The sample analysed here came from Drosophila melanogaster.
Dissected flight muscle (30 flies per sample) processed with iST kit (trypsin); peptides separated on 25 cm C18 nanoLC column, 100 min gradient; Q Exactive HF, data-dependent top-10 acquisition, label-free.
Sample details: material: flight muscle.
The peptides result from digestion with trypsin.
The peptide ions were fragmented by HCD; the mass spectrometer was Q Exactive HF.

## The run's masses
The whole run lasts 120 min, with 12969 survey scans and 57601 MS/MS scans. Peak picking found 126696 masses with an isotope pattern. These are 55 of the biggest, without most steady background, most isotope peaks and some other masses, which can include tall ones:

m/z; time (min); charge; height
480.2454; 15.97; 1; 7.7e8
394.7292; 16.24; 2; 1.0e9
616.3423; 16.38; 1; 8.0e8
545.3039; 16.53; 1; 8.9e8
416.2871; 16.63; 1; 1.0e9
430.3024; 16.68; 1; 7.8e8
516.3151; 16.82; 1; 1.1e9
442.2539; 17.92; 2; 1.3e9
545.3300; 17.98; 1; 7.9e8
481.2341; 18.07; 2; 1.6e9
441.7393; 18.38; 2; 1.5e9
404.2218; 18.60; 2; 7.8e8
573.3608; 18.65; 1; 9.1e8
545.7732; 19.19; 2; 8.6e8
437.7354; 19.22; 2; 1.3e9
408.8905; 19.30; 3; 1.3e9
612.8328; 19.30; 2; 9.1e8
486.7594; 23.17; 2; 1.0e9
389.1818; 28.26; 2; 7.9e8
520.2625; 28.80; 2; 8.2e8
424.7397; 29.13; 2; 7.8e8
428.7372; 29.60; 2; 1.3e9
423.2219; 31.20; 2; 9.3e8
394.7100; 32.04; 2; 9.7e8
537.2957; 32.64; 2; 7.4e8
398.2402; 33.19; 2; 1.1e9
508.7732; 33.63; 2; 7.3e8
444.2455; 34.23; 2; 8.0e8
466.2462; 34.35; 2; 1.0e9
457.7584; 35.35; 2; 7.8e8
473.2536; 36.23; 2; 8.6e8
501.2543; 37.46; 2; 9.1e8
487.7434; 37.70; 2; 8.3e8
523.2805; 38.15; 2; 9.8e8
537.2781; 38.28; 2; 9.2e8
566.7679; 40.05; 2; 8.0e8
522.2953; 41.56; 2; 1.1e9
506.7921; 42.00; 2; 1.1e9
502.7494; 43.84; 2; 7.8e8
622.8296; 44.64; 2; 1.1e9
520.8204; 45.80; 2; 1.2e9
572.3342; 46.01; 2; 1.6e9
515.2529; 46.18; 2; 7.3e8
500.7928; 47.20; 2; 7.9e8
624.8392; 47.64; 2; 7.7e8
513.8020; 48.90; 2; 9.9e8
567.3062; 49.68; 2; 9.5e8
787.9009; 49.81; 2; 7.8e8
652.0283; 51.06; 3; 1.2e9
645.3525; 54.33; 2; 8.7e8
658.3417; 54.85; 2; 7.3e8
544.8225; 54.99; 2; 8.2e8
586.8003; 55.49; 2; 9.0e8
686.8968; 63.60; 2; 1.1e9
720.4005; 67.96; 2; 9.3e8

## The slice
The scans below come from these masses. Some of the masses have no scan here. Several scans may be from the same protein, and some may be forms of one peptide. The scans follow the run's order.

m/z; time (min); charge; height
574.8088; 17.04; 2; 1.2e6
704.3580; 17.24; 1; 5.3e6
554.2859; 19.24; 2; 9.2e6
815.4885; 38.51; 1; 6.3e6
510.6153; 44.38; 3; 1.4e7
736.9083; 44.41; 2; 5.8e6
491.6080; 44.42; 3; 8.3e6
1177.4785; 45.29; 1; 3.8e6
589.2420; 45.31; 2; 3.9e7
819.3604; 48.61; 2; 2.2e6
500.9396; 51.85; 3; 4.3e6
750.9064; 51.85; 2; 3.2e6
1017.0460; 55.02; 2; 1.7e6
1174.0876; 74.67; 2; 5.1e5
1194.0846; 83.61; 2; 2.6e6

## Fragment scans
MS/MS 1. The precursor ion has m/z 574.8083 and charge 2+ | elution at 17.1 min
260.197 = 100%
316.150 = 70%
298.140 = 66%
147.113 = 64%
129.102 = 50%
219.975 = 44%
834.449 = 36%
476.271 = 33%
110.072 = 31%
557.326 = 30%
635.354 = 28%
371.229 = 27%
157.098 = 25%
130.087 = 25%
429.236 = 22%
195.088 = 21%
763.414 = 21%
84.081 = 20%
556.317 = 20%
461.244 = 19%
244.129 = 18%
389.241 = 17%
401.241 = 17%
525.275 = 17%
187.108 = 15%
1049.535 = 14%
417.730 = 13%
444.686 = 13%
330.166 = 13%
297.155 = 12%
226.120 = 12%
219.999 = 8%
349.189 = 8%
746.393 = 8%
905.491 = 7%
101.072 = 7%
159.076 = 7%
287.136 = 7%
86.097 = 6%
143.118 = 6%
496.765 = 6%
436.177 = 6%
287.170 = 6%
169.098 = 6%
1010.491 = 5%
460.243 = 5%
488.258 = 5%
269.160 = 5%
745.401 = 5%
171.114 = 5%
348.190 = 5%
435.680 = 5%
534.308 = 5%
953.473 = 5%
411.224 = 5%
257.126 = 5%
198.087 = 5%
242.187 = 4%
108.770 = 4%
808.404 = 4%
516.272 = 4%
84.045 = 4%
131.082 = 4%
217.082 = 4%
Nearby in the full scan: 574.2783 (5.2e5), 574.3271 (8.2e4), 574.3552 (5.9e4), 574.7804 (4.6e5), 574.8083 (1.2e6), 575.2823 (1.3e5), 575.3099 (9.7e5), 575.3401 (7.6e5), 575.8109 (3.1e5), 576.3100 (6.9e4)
Peak identities: 147.11 -> y1 +K, 349.19 -> y3 +AM, 534.31 -> y4 +K(+57.02), 635.35 -> y5 +T, 763.41 -> y6 +Q, 834.45 -> y7 +A, 417.73 -> y7++, 905.49 -> y8 +A, 496.77 -> y9++ +S, 1049.54 -> y10 +G, 525.28 -> y10++, 157.10 -> b2 +VG, 244.13 -> b3 +S, 130.09 -> y1-NH3, 745.40 -> y6-H2O, 746.39 -> y6-NH3, 516.27 -> y10-H2O++, 226.12 -> b3-H2O, 297.16 -> b4-H2O, 129.10 -> a2, 287.14 -> GSAA internal, 84.05 -> imm Q-NH3, 84.08 -> imm K-NH3, 101.07 -> imm Q
Candidate: VGSAAQTK(+57.02)AMK, probability 0.75; else another sequence or form, probability 0.25
From: ATP synthase subunit alpha, mitochondrial (blw, P35381), if the peptide is right

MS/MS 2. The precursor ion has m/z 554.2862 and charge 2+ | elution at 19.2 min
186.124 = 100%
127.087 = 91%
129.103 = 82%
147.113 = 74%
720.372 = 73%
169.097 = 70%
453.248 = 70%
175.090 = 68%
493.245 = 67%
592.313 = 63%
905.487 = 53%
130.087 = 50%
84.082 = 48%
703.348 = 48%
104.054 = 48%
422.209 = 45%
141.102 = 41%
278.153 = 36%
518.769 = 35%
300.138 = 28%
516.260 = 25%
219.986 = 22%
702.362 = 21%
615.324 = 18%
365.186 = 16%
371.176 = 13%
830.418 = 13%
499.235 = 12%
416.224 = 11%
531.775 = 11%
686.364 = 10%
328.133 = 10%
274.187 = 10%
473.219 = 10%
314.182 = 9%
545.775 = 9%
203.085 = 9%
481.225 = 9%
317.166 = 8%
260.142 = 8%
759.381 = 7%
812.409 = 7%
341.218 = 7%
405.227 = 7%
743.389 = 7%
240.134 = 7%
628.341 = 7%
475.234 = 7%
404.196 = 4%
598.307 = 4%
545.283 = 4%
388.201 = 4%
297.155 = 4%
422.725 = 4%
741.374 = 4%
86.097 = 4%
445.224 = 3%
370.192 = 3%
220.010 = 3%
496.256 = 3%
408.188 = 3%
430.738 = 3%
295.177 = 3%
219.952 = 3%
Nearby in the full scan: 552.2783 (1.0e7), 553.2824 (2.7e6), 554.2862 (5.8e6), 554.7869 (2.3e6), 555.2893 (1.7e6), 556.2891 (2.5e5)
Peak identities: 147.11 -> y1 +K, 278.15 -> y2 +M, 365.19 -> y3 +S, 422.21 -> y4 +G, 493.25 -> y5 +A, 592.31 -> y6 +V, 720.37 -> y7 +Q, 905.49 -> y8 +K(+57.02), 453.25 -> y8++, 518.77 -> y9++ +M, 203.09 -> b2 +AM, 388.20 -> b3 +K(+57.02), 516.26 -> b4 +Q, 615.32 -> b5 +V, 686.36 -> b6 +A, 743.39 -> b7 +G, 830.42 -> b8 +S, 129.10 -> y1-H2O, 130.09 -> y1-NH3, 260.14 -> y2-H2O, 404.20 -> y4-H2O, 475.23 -> y5-H2O, 702.36 -> y7-H2O, 703.35 -> y7-NH3, 370.19 -> b3-H2O, 371.18 -> b3-NH3, 499.24 -> b4-NH3, 598.31 -> b5-NH3, 812.41 -> b8-H2O, 175.09 -> a2, 545.28 -> parent-H2O++, 545.78 -> parent-NH3++, 314.18 -> K(+57.02)Q internal, 317.17 -> MK(+57.02) internal, 445.22 -> MK(+57.02)Q internal, 84.08 -> imm K-NH3, 104.05 -> imm M
Candidate: AMK(+57.02)QVAGSMK, probability 0.90
From: ATP synthase subunit alpha, mitochondrial (blw, P35381)

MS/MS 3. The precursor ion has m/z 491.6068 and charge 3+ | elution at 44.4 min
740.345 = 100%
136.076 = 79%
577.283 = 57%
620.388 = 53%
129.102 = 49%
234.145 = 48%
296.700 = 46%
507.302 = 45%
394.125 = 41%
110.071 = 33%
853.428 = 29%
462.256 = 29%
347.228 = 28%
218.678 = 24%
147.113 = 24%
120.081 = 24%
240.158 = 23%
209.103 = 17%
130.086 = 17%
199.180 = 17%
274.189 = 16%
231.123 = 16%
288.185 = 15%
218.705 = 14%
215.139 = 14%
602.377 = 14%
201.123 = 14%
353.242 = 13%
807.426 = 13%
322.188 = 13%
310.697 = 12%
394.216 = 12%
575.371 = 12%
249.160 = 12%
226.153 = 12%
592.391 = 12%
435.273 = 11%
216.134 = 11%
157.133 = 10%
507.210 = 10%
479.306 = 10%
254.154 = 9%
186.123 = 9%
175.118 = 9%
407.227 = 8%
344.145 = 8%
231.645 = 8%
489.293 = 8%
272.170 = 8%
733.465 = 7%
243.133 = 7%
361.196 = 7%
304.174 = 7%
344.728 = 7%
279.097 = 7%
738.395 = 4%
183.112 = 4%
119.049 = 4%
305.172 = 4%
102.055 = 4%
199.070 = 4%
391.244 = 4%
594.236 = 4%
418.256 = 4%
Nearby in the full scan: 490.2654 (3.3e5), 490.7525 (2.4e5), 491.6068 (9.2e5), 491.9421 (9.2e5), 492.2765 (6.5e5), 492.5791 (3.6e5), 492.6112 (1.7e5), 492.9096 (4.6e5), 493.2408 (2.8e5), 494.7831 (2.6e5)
Peak identities: 147.11 -> y1 +K, 234.15 -> y2 +S, 347.23 -> y3 +L, 462.26 -> y4 +D, 577.28 -> y5 +D, 740.35 -> y6 +Y, 853.43 -> y7 +I, 186.12 -> b2 +GK, 394.22 -> b4 +HA, 507.30 -> b5 +L, 254.15 -> b5++, 620.39 -> b6 +I, 310.70 -> b6++, 733.47 -> b7 +I, 129.10 -> y1-H2O, 130.09 -> y1-NH3, 216.13 -> y2-H2O, 305.17 -> b3-H2O, 489.29 -> b5-H2O, 602.38 -> b6-H2O, 479.31 -> a5, 592.39 -> a6, 183.11 -> LS-H2O internal, 201.12 -> LS internal, 209.10 -> HA internal, 279.10 -> YD internal, 322.19 -> HAL internal, 344.15 -> DDL internal, 394.13 -> YDD internal, 435.27 -> HALI internal, 507.21 -> IYDD internal, 110.07 -> imm H, 136.08 -> imm Y
Candidate: GKHALIIYDDLSK, probability 0.99
From: ATP synthase subunit alpha, mitochondrial (blw, P35381)

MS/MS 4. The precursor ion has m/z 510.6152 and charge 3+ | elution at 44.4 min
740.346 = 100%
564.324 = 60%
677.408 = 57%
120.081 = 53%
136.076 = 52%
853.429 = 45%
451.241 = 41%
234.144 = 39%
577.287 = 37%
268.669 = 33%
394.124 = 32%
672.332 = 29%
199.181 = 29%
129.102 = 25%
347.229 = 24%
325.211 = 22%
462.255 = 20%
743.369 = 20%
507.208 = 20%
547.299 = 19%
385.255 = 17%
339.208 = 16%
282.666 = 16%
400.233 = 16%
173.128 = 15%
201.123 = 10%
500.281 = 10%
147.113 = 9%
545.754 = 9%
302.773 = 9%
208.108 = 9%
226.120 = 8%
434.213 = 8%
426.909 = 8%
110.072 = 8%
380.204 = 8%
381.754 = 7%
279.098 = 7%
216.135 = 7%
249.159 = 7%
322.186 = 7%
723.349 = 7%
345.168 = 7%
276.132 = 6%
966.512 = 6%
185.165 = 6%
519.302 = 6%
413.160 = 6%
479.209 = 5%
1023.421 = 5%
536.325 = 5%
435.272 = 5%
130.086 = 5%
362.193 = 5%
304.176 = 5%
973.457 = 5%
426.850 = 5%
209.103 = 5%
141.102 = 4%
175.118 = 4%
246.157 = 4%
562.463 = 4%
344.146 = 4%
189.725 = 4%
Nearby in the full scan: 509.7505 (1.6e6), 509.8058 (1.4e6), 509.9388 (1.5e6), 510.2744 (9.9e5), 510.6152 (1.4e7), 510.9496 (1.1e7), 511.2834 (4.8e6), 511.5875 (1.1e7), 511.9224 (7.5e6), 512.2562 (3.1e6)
Peak identities: 147.11 -> y1 +K, 234.14 -> y2 +S, 347.23 -> y3 +L, 462.26 -> y4 +D, 577.29 -> y5 +D, 740.35 -> y6 +Y, 853.43 -> y7 +I, 966.51 -> y8 +I, 380.20 -> b3 +GK(+57.02)H, 451.24 -> b4 +A, 564.32 -> b5 +L, 282.67 -> b5++, 677.41 -> b6 +I, 339.21 -> b6++, 129.10 -> y1-H2O, 130.09 -> y1-NH3, 216.14 -> y2-H2O, 226.12 -> b2-NH3, 362.19 -> b3-H2O, 434.21 -> b4-NH3, 547.30 -> b5-NH3, 173.13 -> LS-CO internal, 201.12 -> LS internal, 209.10 -> HA internal, 279.10 -> YD internal, 322.19 -> HAL internal, 344.15 -> DDL internal, 394.12 -> YDD internal, 435.27 -> HALI internal, 507.21 -> IYDD internal, 110.07 -> imm H, 136.08 -> imm Y
Candidate: GK(+57.02)HALIIYDDLSK, probability 0.45; else GKH(+57.02)ALIIYDDLSK, probability 0.20; else (+57.02)-GKHALIIYDDLSK, probability 0.10; else another sequence or form, probability 0.25
Too few site-determining ions to place the modification firmly.
From: ATP synthase subunit alpha, mitochondrial (blw, P35381), if the peptide is right

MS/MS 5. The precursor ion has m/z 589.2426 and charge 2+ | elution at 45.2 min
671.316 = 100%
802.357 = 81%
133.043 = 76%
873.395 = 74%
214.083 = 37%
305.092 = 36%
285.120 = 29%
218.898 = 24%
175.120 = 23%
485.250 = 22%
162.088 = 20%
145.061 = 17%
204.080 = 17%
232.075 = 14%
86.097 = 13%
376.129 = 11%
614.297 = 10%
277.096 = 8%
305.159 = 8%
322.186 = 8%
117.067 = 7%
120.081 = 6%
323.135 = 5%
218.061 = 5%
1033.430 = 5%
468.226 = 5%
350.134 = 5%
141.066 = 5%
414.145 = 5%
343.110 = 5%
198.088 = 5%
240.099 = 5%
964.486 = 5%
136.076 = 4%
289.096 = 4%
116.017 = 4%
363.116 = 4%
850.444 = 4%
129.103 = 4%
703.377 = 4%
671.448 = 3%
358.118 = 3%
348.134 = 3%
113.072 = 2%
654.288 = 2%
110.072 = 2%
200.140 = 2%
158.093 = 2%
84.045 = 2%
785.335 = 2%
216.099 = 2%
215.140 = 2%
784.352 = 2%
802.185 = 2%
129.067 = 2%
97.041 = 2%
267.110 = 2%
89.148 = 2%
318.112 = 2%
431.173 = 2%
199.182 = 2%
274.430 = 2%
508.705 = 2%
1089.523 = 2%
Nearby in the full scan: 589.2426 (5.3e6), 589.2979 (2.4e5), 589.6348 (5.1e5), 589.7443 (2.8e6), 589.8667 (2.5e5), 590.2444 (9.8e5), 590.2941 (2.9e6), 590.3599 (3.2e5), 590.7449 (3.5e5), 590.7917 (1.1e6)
Peak identities: 175.12 -> y1 +R, 322.19 -> y2 +F, 485.25 -> y3 +Y, 614.30 -> y4 +E, 671.32 -> y5 +G, 802.36 -> y6 +M, 873.40 -> y7 +A, 1033.43 -> y8 +C(+57.02), 145.06 -> b2 +SG, 305.09 -> b3 +C(+57.02), 376.13 -> b4 +A, 158.09 -> y1-NH3, 305.16 -> y2-NH3, 468.23 -> y3-NH3, 654.29 -> y5-NH3, 784.35 -> y6-H2O, 785.34 -> y6-NH3, 508.71 -> y8-NH3++, 358.12 -> b4-H2O, 117.07 -> a2, 277.10 -> a3, 348.13 -> a4, 204.08 -> C(+57.02)A-CO internal, 218.06 -> GC(+57.02) internal, 232.08 -> C(+57.02)A internal, 289.10 -> GC(+57.02)A internal, 318.11 -> MGE internal, 350.13 -> GEY internal, 363.12 -> C(+57.02)AM internal, 84.05 -> imm E-H2O, 120.08 -> imm F, 133.04 -> imm C(cam), 136.08 -> imm Y
Candidate: SGC(+57.02)AMGEYFR, probability 0.99
From: ATP synthase subunit alpha, mitochondrial (blw, P35381)

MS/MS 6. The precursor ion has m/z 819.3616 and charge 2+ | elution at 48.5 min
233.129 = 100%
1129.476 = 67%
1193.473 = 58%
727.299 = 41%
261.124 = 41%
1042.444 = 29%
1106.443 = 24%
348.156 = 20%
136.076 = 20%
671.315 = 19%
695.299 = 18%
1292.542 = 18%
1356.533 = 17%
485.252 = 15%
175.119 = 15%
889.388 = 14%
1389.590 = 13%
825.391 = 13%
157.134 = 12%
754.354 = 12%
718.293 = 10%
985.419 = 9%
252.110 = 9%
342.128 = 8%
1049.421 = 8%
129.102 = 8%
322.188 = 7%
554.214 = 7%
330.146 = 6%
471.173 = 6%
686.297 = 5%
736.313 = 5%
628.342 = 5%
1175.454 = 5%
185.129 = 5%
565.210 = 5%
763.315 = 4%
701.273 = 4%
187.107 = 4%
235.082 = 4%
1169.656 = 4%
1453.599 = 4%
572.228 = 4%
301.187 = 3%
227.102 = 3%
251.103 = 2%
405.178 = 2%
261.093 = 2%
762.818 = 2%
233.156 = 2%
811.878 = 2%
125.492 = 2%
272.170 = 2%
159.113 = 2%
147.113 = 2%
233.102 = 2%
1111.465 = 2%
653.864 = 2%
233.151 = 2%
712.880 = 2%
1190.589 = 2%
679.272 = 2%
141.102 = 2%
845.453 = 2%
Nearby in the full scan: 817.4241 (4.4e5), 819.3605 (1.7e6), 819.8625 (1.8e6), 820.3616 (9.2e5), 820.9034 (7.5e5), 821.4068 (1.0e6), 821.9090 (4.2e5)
Compared with scan 5, the neutral mass is about 460.24 Da heavier. Recurring here: that scan's y1, y2, y3 and y5.
Peak identities: 175.12 -> y1 +R, 322.19 -> y2 +F, 485.25 -> y3 +Y, 671.32 -> y5 +GE, 889.39 -> y7 +AM(+15.99), 1049.42 -> y8 +C(+57.02), 1106.44 -> y9 +G, 1193.47 -> y10 +S, 1356.53 -> y11 +Y, 1453.60 -> y12 +P, 727.30 -> y12++, 762.82 -> y13++ +A, 185.13 -> b2 +LA, 754.35 -> y6-CH4SO, 825.39 -> y7-CH4SO, 985.42 -> y8-CH4SO, 1042.44 -> y9-CH4SO, 1129.48 -> y10-CH4SO, 1175.45 -> y10-H2O, 1292.54 -> y11-CH4SO, 1389.59 -> y12-CH4SO, 695.30 -> y12-CH4SO++, 718.29 -> y12-H2O++, 157.13 -> a2, 330.15 -> PYS-H2O internal, 348.16 -> PYS internal, 405.18 -> PYSG internal, 565.21 -> PYSGC(+57.02) internal, 136.08 -> imm Y
Candidate: LAPYSGC(+57.02)AM(+15.99)GEYFR, probability 0.99
From: ATP synthase subunit alpha, mitochondrial (blw, P35381)

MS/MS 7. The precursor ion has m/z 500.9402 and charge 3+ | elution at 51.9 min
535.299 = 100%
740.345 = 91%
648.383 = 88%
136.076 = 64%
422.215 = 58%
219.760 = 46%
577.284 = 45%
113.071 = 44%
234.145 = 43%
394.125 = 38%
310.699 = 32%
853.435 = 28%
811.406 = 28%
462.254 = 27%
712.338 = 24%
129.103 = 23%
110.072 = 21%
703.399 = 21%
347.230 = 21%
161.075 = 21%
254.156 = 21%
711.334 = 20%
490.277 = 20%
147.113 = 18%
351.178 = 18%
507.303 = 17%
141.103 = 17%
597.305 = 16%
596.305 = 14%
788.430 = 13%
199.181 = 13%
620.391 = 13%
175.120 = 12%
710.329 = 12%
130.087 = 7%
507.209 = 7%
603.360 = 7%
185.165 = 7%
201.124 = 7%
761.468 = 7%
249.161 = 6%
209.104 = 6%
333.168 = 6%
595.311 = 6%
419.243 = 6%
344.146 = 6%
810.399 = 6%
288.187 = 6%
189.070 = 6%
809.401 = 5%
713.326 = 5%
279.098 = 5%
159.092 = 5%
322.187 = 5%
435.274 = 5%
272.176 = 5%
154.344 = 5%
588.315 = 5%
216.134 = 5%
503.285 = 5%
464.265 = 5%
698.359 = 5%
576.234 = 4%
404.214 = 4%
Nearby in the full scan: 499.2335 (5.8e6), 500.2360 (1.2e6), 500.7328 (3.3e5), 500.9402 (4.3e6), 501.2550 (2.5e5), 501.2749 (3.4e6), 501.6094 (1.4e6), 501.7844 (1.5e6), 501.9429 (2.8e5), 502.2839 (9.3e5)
Compared with scan 3, this peptide measures about 28.00 Da heavier. Recurring here: scan 3's y1, y2, y3, y4, y5, y6 and y7. Moved by the same mass: scan 3's b4 to 422.22, b5 to 535.30, b6 to 648.38, b7 to 761.47.
Peak identities: 147.11 -> y1 +K, 234.15 -> y2 +S, 347.23 -> y3 +L, 462.25 -> y4 +D, 577.28 -> y5 +D, 740.35 -> y6 +Y, 853.44 -> y7 +I, 351.18 -> b3 +GK(+27.99)H, 422.22 -> b4 +A, 535.30 -> b5 +L, 648.38 -> b6 +I, 761.47 -> b7 +I, 129.10 -> y1-H2O, 130.09 -> y1-NH3, 216.13 -> y2-H2O, 333.17 -> b3-H2O, 507.30 -> a5, 620.39 -> a6, 201.12 -> LS internal, 209.10 -> HA internal, 279.10 -> YD internal, 322.19 -> HAL internal, 344.15 -> DDL internal, 394.13 -> YDD internal, 435.27 -> HALI internal, 507.21 -> IYDD internal, 110.07 -> imm H, 136.08 -> imm Y
Candidate: GK(+27.99)HALIIYDDLSK, probability 0.80; else (+27.99)-GKHALIIYDDLSK, probability 0.10
Too few site-determining ions to place the modification firmly.
From: ATP synthase subunit alpha, mitochondrial (blw, P35381)

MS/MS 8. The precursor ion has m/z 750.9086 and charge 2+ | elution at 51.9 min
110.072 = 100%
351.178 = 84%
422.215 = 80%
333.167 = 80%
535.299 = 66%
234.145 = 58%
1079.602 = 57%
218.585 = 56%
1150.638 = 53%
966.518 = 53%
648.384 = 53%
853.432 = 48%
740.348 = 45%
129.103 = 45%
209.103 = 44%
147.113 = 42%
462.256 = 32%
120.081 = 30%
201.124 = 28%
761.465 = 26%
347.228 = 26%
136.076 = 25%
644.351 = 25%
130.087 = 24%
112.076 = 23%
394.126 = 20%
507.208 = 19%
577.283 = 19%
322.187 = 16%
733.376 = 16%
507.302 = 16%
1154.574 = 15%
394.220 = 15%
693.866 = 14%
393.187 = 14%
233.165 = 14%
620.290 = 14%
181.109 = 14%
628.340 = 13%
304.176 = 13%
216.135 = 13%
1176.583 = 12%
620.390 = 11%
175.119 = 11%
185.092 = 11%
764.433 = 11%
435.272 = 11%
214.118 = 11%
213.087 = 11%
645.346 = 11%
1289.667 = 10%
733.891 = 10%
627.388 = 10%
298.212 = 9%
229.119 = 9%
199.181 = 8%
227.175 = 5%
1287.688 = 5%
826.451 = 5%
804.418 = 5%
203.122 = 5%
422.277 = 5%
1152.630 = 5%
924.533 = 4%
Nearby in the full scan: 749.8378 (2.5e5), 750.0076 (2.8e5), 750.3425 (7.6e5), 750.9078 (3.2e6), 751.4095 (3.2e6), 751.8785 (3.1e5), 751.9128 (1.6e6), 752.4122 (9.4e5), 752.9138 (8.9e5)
Compared with scan 3, this peptide measures about 28.00 Da heavier. Recurring here: that scan's y1, y2, y3, y4, y5, y6 and y7. Shifted by that mass: scan 3's b4 to 422.22, b5 to 535.30, b6 to 648.38, b7 to 761.47.
Peak identities: 147.11 -> y1 +K, 234.15 -> y2 +S, 347.23 -> y3 +L, 462.26 -> y4 +D, 577.28 -> y5 +D, 740.35 -> y6 +Y, 853.43 -> y7 +I, 966.52 -> y8 +I, 1079.60 -> y9 +L, 1150.64 -> y10 +A, 1287.69 -> y11 +H, 644.35 -> y11++, 214.12 -> b2 +GK(+27.99), 351.18 -> b3 +H, 422.22 -> b4 +A, 535.30 -> b5 +L, 648.38 -> b6 +I, 761.47 -> b7 +I, 924.53 -> b8 +Y, 1154.57 -> b10 +DD, 129.10 -> y1-H2O, 130.09 -> y1-NH3, 216.14 -> y2-H2O, 333.17 -> b3-H2O, 394.22 -> a4, 507.30 -> a5, 620.39 -> a6, 181.11 -> HA-CO internal, 199.18 -> LI-CO internal, 201.12 -> LS internal, 209.10 -> HA internal, 227.18 -> LI internal, 229.12 -> DL internal, 298.21 -> ALI internal, 322.19 -> HAL internal, 394.13 -> YDD internal, 435.27 -> HALI internal, 507.21 -> IYDD internal, 110.07 -> imm H, 136.08 -> imm Y
Candidate: GK(+27.99)HALIIYDDLSK, probability 0.60; else (+27.99)-GKHALIIYDDLSK, probability 0.25
Too few site-determining ions to place the modification firmly.
From: ATP synthase subunit alpha, mitochondrial (blw, P35381)

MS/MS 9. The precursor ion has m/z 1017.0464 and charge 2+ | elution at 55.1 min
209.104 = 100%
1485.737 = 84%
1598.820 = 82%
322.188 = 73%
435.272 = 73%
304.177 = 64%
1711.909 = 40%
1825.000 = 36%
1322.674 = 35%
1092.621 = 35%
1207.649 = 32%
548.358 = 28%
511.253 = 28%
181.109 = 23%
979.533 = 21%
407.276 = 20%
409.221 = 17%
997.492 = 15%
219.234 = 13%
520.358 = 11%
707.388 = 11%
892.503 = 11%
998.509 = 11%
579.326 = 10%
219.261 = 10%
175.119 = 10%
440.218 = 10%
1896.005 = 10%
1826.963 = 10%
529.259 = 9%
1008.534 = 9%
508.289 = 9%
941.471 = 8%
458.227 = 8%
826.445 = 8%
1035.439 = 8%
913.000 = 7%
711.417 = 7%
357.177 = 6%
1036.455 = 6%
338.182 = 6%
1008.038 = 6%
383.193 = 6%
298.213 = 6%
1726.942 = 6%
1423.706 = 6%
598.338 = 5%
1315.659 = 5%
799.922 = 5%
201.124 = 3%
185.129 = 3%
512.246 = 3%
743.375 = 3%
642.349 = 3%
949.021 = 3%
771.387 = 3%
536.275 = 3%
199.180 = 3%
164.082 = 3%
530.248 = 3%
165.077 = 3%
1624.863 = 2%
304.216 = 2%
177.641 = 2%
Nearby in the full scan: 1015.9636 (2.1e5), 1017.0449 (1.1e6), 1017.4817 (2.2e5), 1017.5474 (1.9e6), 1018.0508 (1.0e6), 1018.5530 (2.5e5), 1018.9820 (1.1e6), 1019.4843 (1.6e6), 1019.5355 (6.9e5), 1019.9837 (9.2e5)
Peak identities: 175.12 -> y1 +R, 338.18 -> y2 +Y, 409.22 -> y3 +A, 508.29 -> y4 +V, 579.33 -> y5 +A, 707.39 -> y6 +Q, 892.50 -> y7 +K(+57.02), 979.53 -> y8 +S, 1092.62 -> y9 +L, 1207.65 -> y10 +D, 1322.67 -> y11 +D, 1485.74 -> y12 +Y, 743.38 -> y12++, 1598.82 -> y13 +I, 799.92 -> y13++, 1711.91 -> y14 +I, 1825.00 -> y15 +L, 913.00 -> y15++, 209.10 -> b2 +HA, 322.19 -> b3 +L, 435.27 -> b4 +I, 548.36 -> b5 +I, 711.42 -> b6 +Y, 826.45 -> b7 +D, 941.47 -> b8 +D, 1624.86 -> b14, 304.18 -> b3-H2O, 181.11 -> a2, 407.28 -> a4, 520.36 -> a5, 1008.04 -> parent-H2O++, 1008.53 -> parent-NH3++, 185.13 -> AL internal, 201.12 -> LS internal, 298.21 -> ALI internal
Candidate: HALIIYDDLSK(+57.02)QAVAYR, probability 0.90
From: ATP synthase subunit alpha, mitochondrial (blw, P35381)

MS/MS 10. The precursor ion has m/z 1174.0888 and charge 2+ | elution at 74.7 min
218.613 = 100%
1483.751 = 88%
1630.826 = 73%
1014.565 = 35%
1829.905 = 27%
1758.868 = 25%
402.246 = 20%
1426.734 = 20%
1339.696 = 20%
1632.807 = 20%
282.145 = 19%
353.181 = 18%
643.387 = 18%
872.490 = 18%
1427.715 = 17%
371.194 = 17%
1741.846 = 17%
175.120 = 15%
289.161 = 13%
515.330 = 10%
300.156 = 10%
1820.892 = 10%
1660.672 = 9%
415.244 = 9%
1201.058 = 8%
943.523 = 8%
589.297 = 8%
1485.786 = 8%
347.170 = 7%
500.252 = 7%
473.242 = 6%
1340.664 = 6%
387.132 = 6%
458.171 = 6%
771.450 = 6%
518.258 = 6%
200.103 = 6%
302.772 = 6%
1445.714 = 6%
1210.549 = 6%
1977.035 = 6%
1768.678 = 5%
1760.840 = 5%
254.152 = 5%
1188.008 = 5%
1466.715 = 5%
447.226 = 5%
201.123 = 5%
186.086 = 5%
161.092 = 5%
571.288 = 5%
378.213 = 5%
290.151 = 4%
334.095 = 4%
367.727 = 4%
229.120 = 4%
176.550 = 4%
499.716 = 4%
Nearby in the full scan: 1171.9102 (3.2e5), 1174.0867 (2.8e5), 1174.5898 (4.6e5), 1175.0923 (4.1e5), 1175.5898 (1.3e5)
Peak identities: 175.12 -> y1 +R, 289.16 -> y2 +N, 402.25 -> y3 +L, 515.33 -> y4 +L, 643.39 -> y5 +Q, 771.45 -> y6 +Q, 872.49 -> y7 +T, 943.52 -> y8 +A, 1014.57 -> y9 +A, 1339.70 -> y12 +D(-18.01)LD, 1426.73 -> y13 +S, 1483.75 -> y14 +G, 1630.83 -> y15 +F, 1758.87 -> y16 +Q, 1829.91 -> y17 +A, 229.12 -> b2 +EV, 300.16 -> b3 +A, 371.19 -> b4 +A, 518.26 -> b5 +F, 589.30 -> b6 +A, 1466.72 -> y14-NH3, 1741.85 -> y16-NH3, 282.15 -> b3-H2O, 353.18 -> b4-H2O, 500.25 -> b5-H2O, 571.29 -> b6-H2O, 201.12 -> a2, 200.10 -> AQ internal, 290.15 -> AAF internal, 347.17 -> FAQ internal
Candidate: EVAAFAQFGSD(-18.01)LDAATQQLLNR, probability 0.45; else EVAAFAQFGSDLD(-18.01)AATQQLLNR, probability 0.45
Too few site-determining ions to place the modification firmly.
From: ATP synthase subunit alpha, mitochondrial (blw, P35381)

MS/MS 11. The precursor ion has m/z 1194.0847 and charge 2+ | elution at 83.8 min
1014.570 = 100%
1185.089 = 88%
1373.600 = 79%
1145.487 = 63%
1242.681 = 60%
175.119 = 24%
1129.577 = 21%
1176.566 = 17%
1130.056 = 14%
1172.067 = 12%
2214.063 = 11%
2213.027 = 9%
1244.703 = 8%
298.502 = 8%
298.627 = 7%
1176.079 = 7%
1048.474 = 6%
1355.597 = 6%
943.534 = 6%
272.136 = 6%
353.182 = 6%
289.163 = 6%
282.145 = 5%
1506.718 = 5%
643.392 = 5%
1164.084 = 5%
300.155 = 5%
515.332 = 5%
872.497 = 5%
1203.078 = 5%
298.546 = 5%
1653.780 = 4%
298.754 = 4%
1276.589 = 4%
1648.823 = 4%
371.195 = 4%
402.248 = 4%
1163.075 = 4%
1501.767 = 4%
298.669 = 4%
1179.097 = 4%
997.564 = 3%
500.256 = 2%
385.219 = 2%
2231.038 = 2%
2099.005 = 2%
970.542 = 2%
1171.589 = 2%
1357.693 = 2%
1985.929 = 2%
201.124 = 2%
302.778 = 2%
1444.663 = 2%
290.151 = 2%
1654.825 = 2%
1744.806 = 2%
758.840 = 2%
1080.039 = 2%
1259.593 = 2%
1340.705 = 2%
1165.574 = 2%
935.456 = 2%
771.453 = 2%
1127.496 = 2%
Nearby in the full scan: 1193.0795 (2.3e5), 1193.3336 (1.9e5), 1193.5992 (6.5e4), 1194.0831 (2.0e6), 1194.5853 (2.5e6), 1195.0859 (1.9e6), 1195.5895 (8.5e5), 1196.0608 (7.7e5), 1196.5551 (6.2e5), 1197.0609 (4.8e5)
Peak identities: none
Candidate: unknown

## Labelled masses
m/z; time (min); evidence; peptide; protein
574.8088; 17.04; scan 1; VGSAAQTK(+57.02)AMK (uncertain); blw, if the peptide is right
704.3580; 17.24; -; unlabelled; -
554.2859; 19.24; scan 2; AMK(+57.02)QVAGSMK; blw
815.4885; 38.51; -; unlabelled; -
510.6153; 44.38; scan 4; GK(+57.02)HALIIYDDLSK (only a guess); blw, if the peptide is right
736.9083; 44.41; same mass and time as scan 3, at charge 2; GKHALIIYDDLSK; blw
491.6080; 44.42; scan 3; GKHALIIYDDLSK; blw
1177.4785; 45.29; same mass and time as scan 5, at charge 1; SGC(+57.02)AMGEYFR; blw
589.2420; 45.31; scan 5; SGC(+57.02)AMGEYFR; blw
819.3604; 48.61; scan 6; LAPYSGC(+57.02)AM(+15.99)GEYFR; blw
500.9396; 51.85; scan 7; GK(+27.99)HALIIYDDLSK (site uncertain); blw
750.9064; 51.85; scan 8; GK(+27.99)HALIIYDDLSK (site uncertain); blw
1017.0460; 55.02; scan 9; HALIIYDDLSK(+57.02)QAVAYR; blw
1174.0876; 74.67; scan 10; EVAAFAQFGSD(-18.01)LDAATQQLLNR (site uncertain); blw
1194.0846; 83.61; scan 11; unlabelled; -

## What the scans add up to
- Scans 2, 3, 5, 6, 7, 8, 9 and 10: 6 peptides of ATP synthase subunit alpha, mitochondrial (blw, P35381). These scans cover residues 287-300, 303-321, 424-433 and 441-462 of its 552 residues. Scans 1 and 4 may belong here too.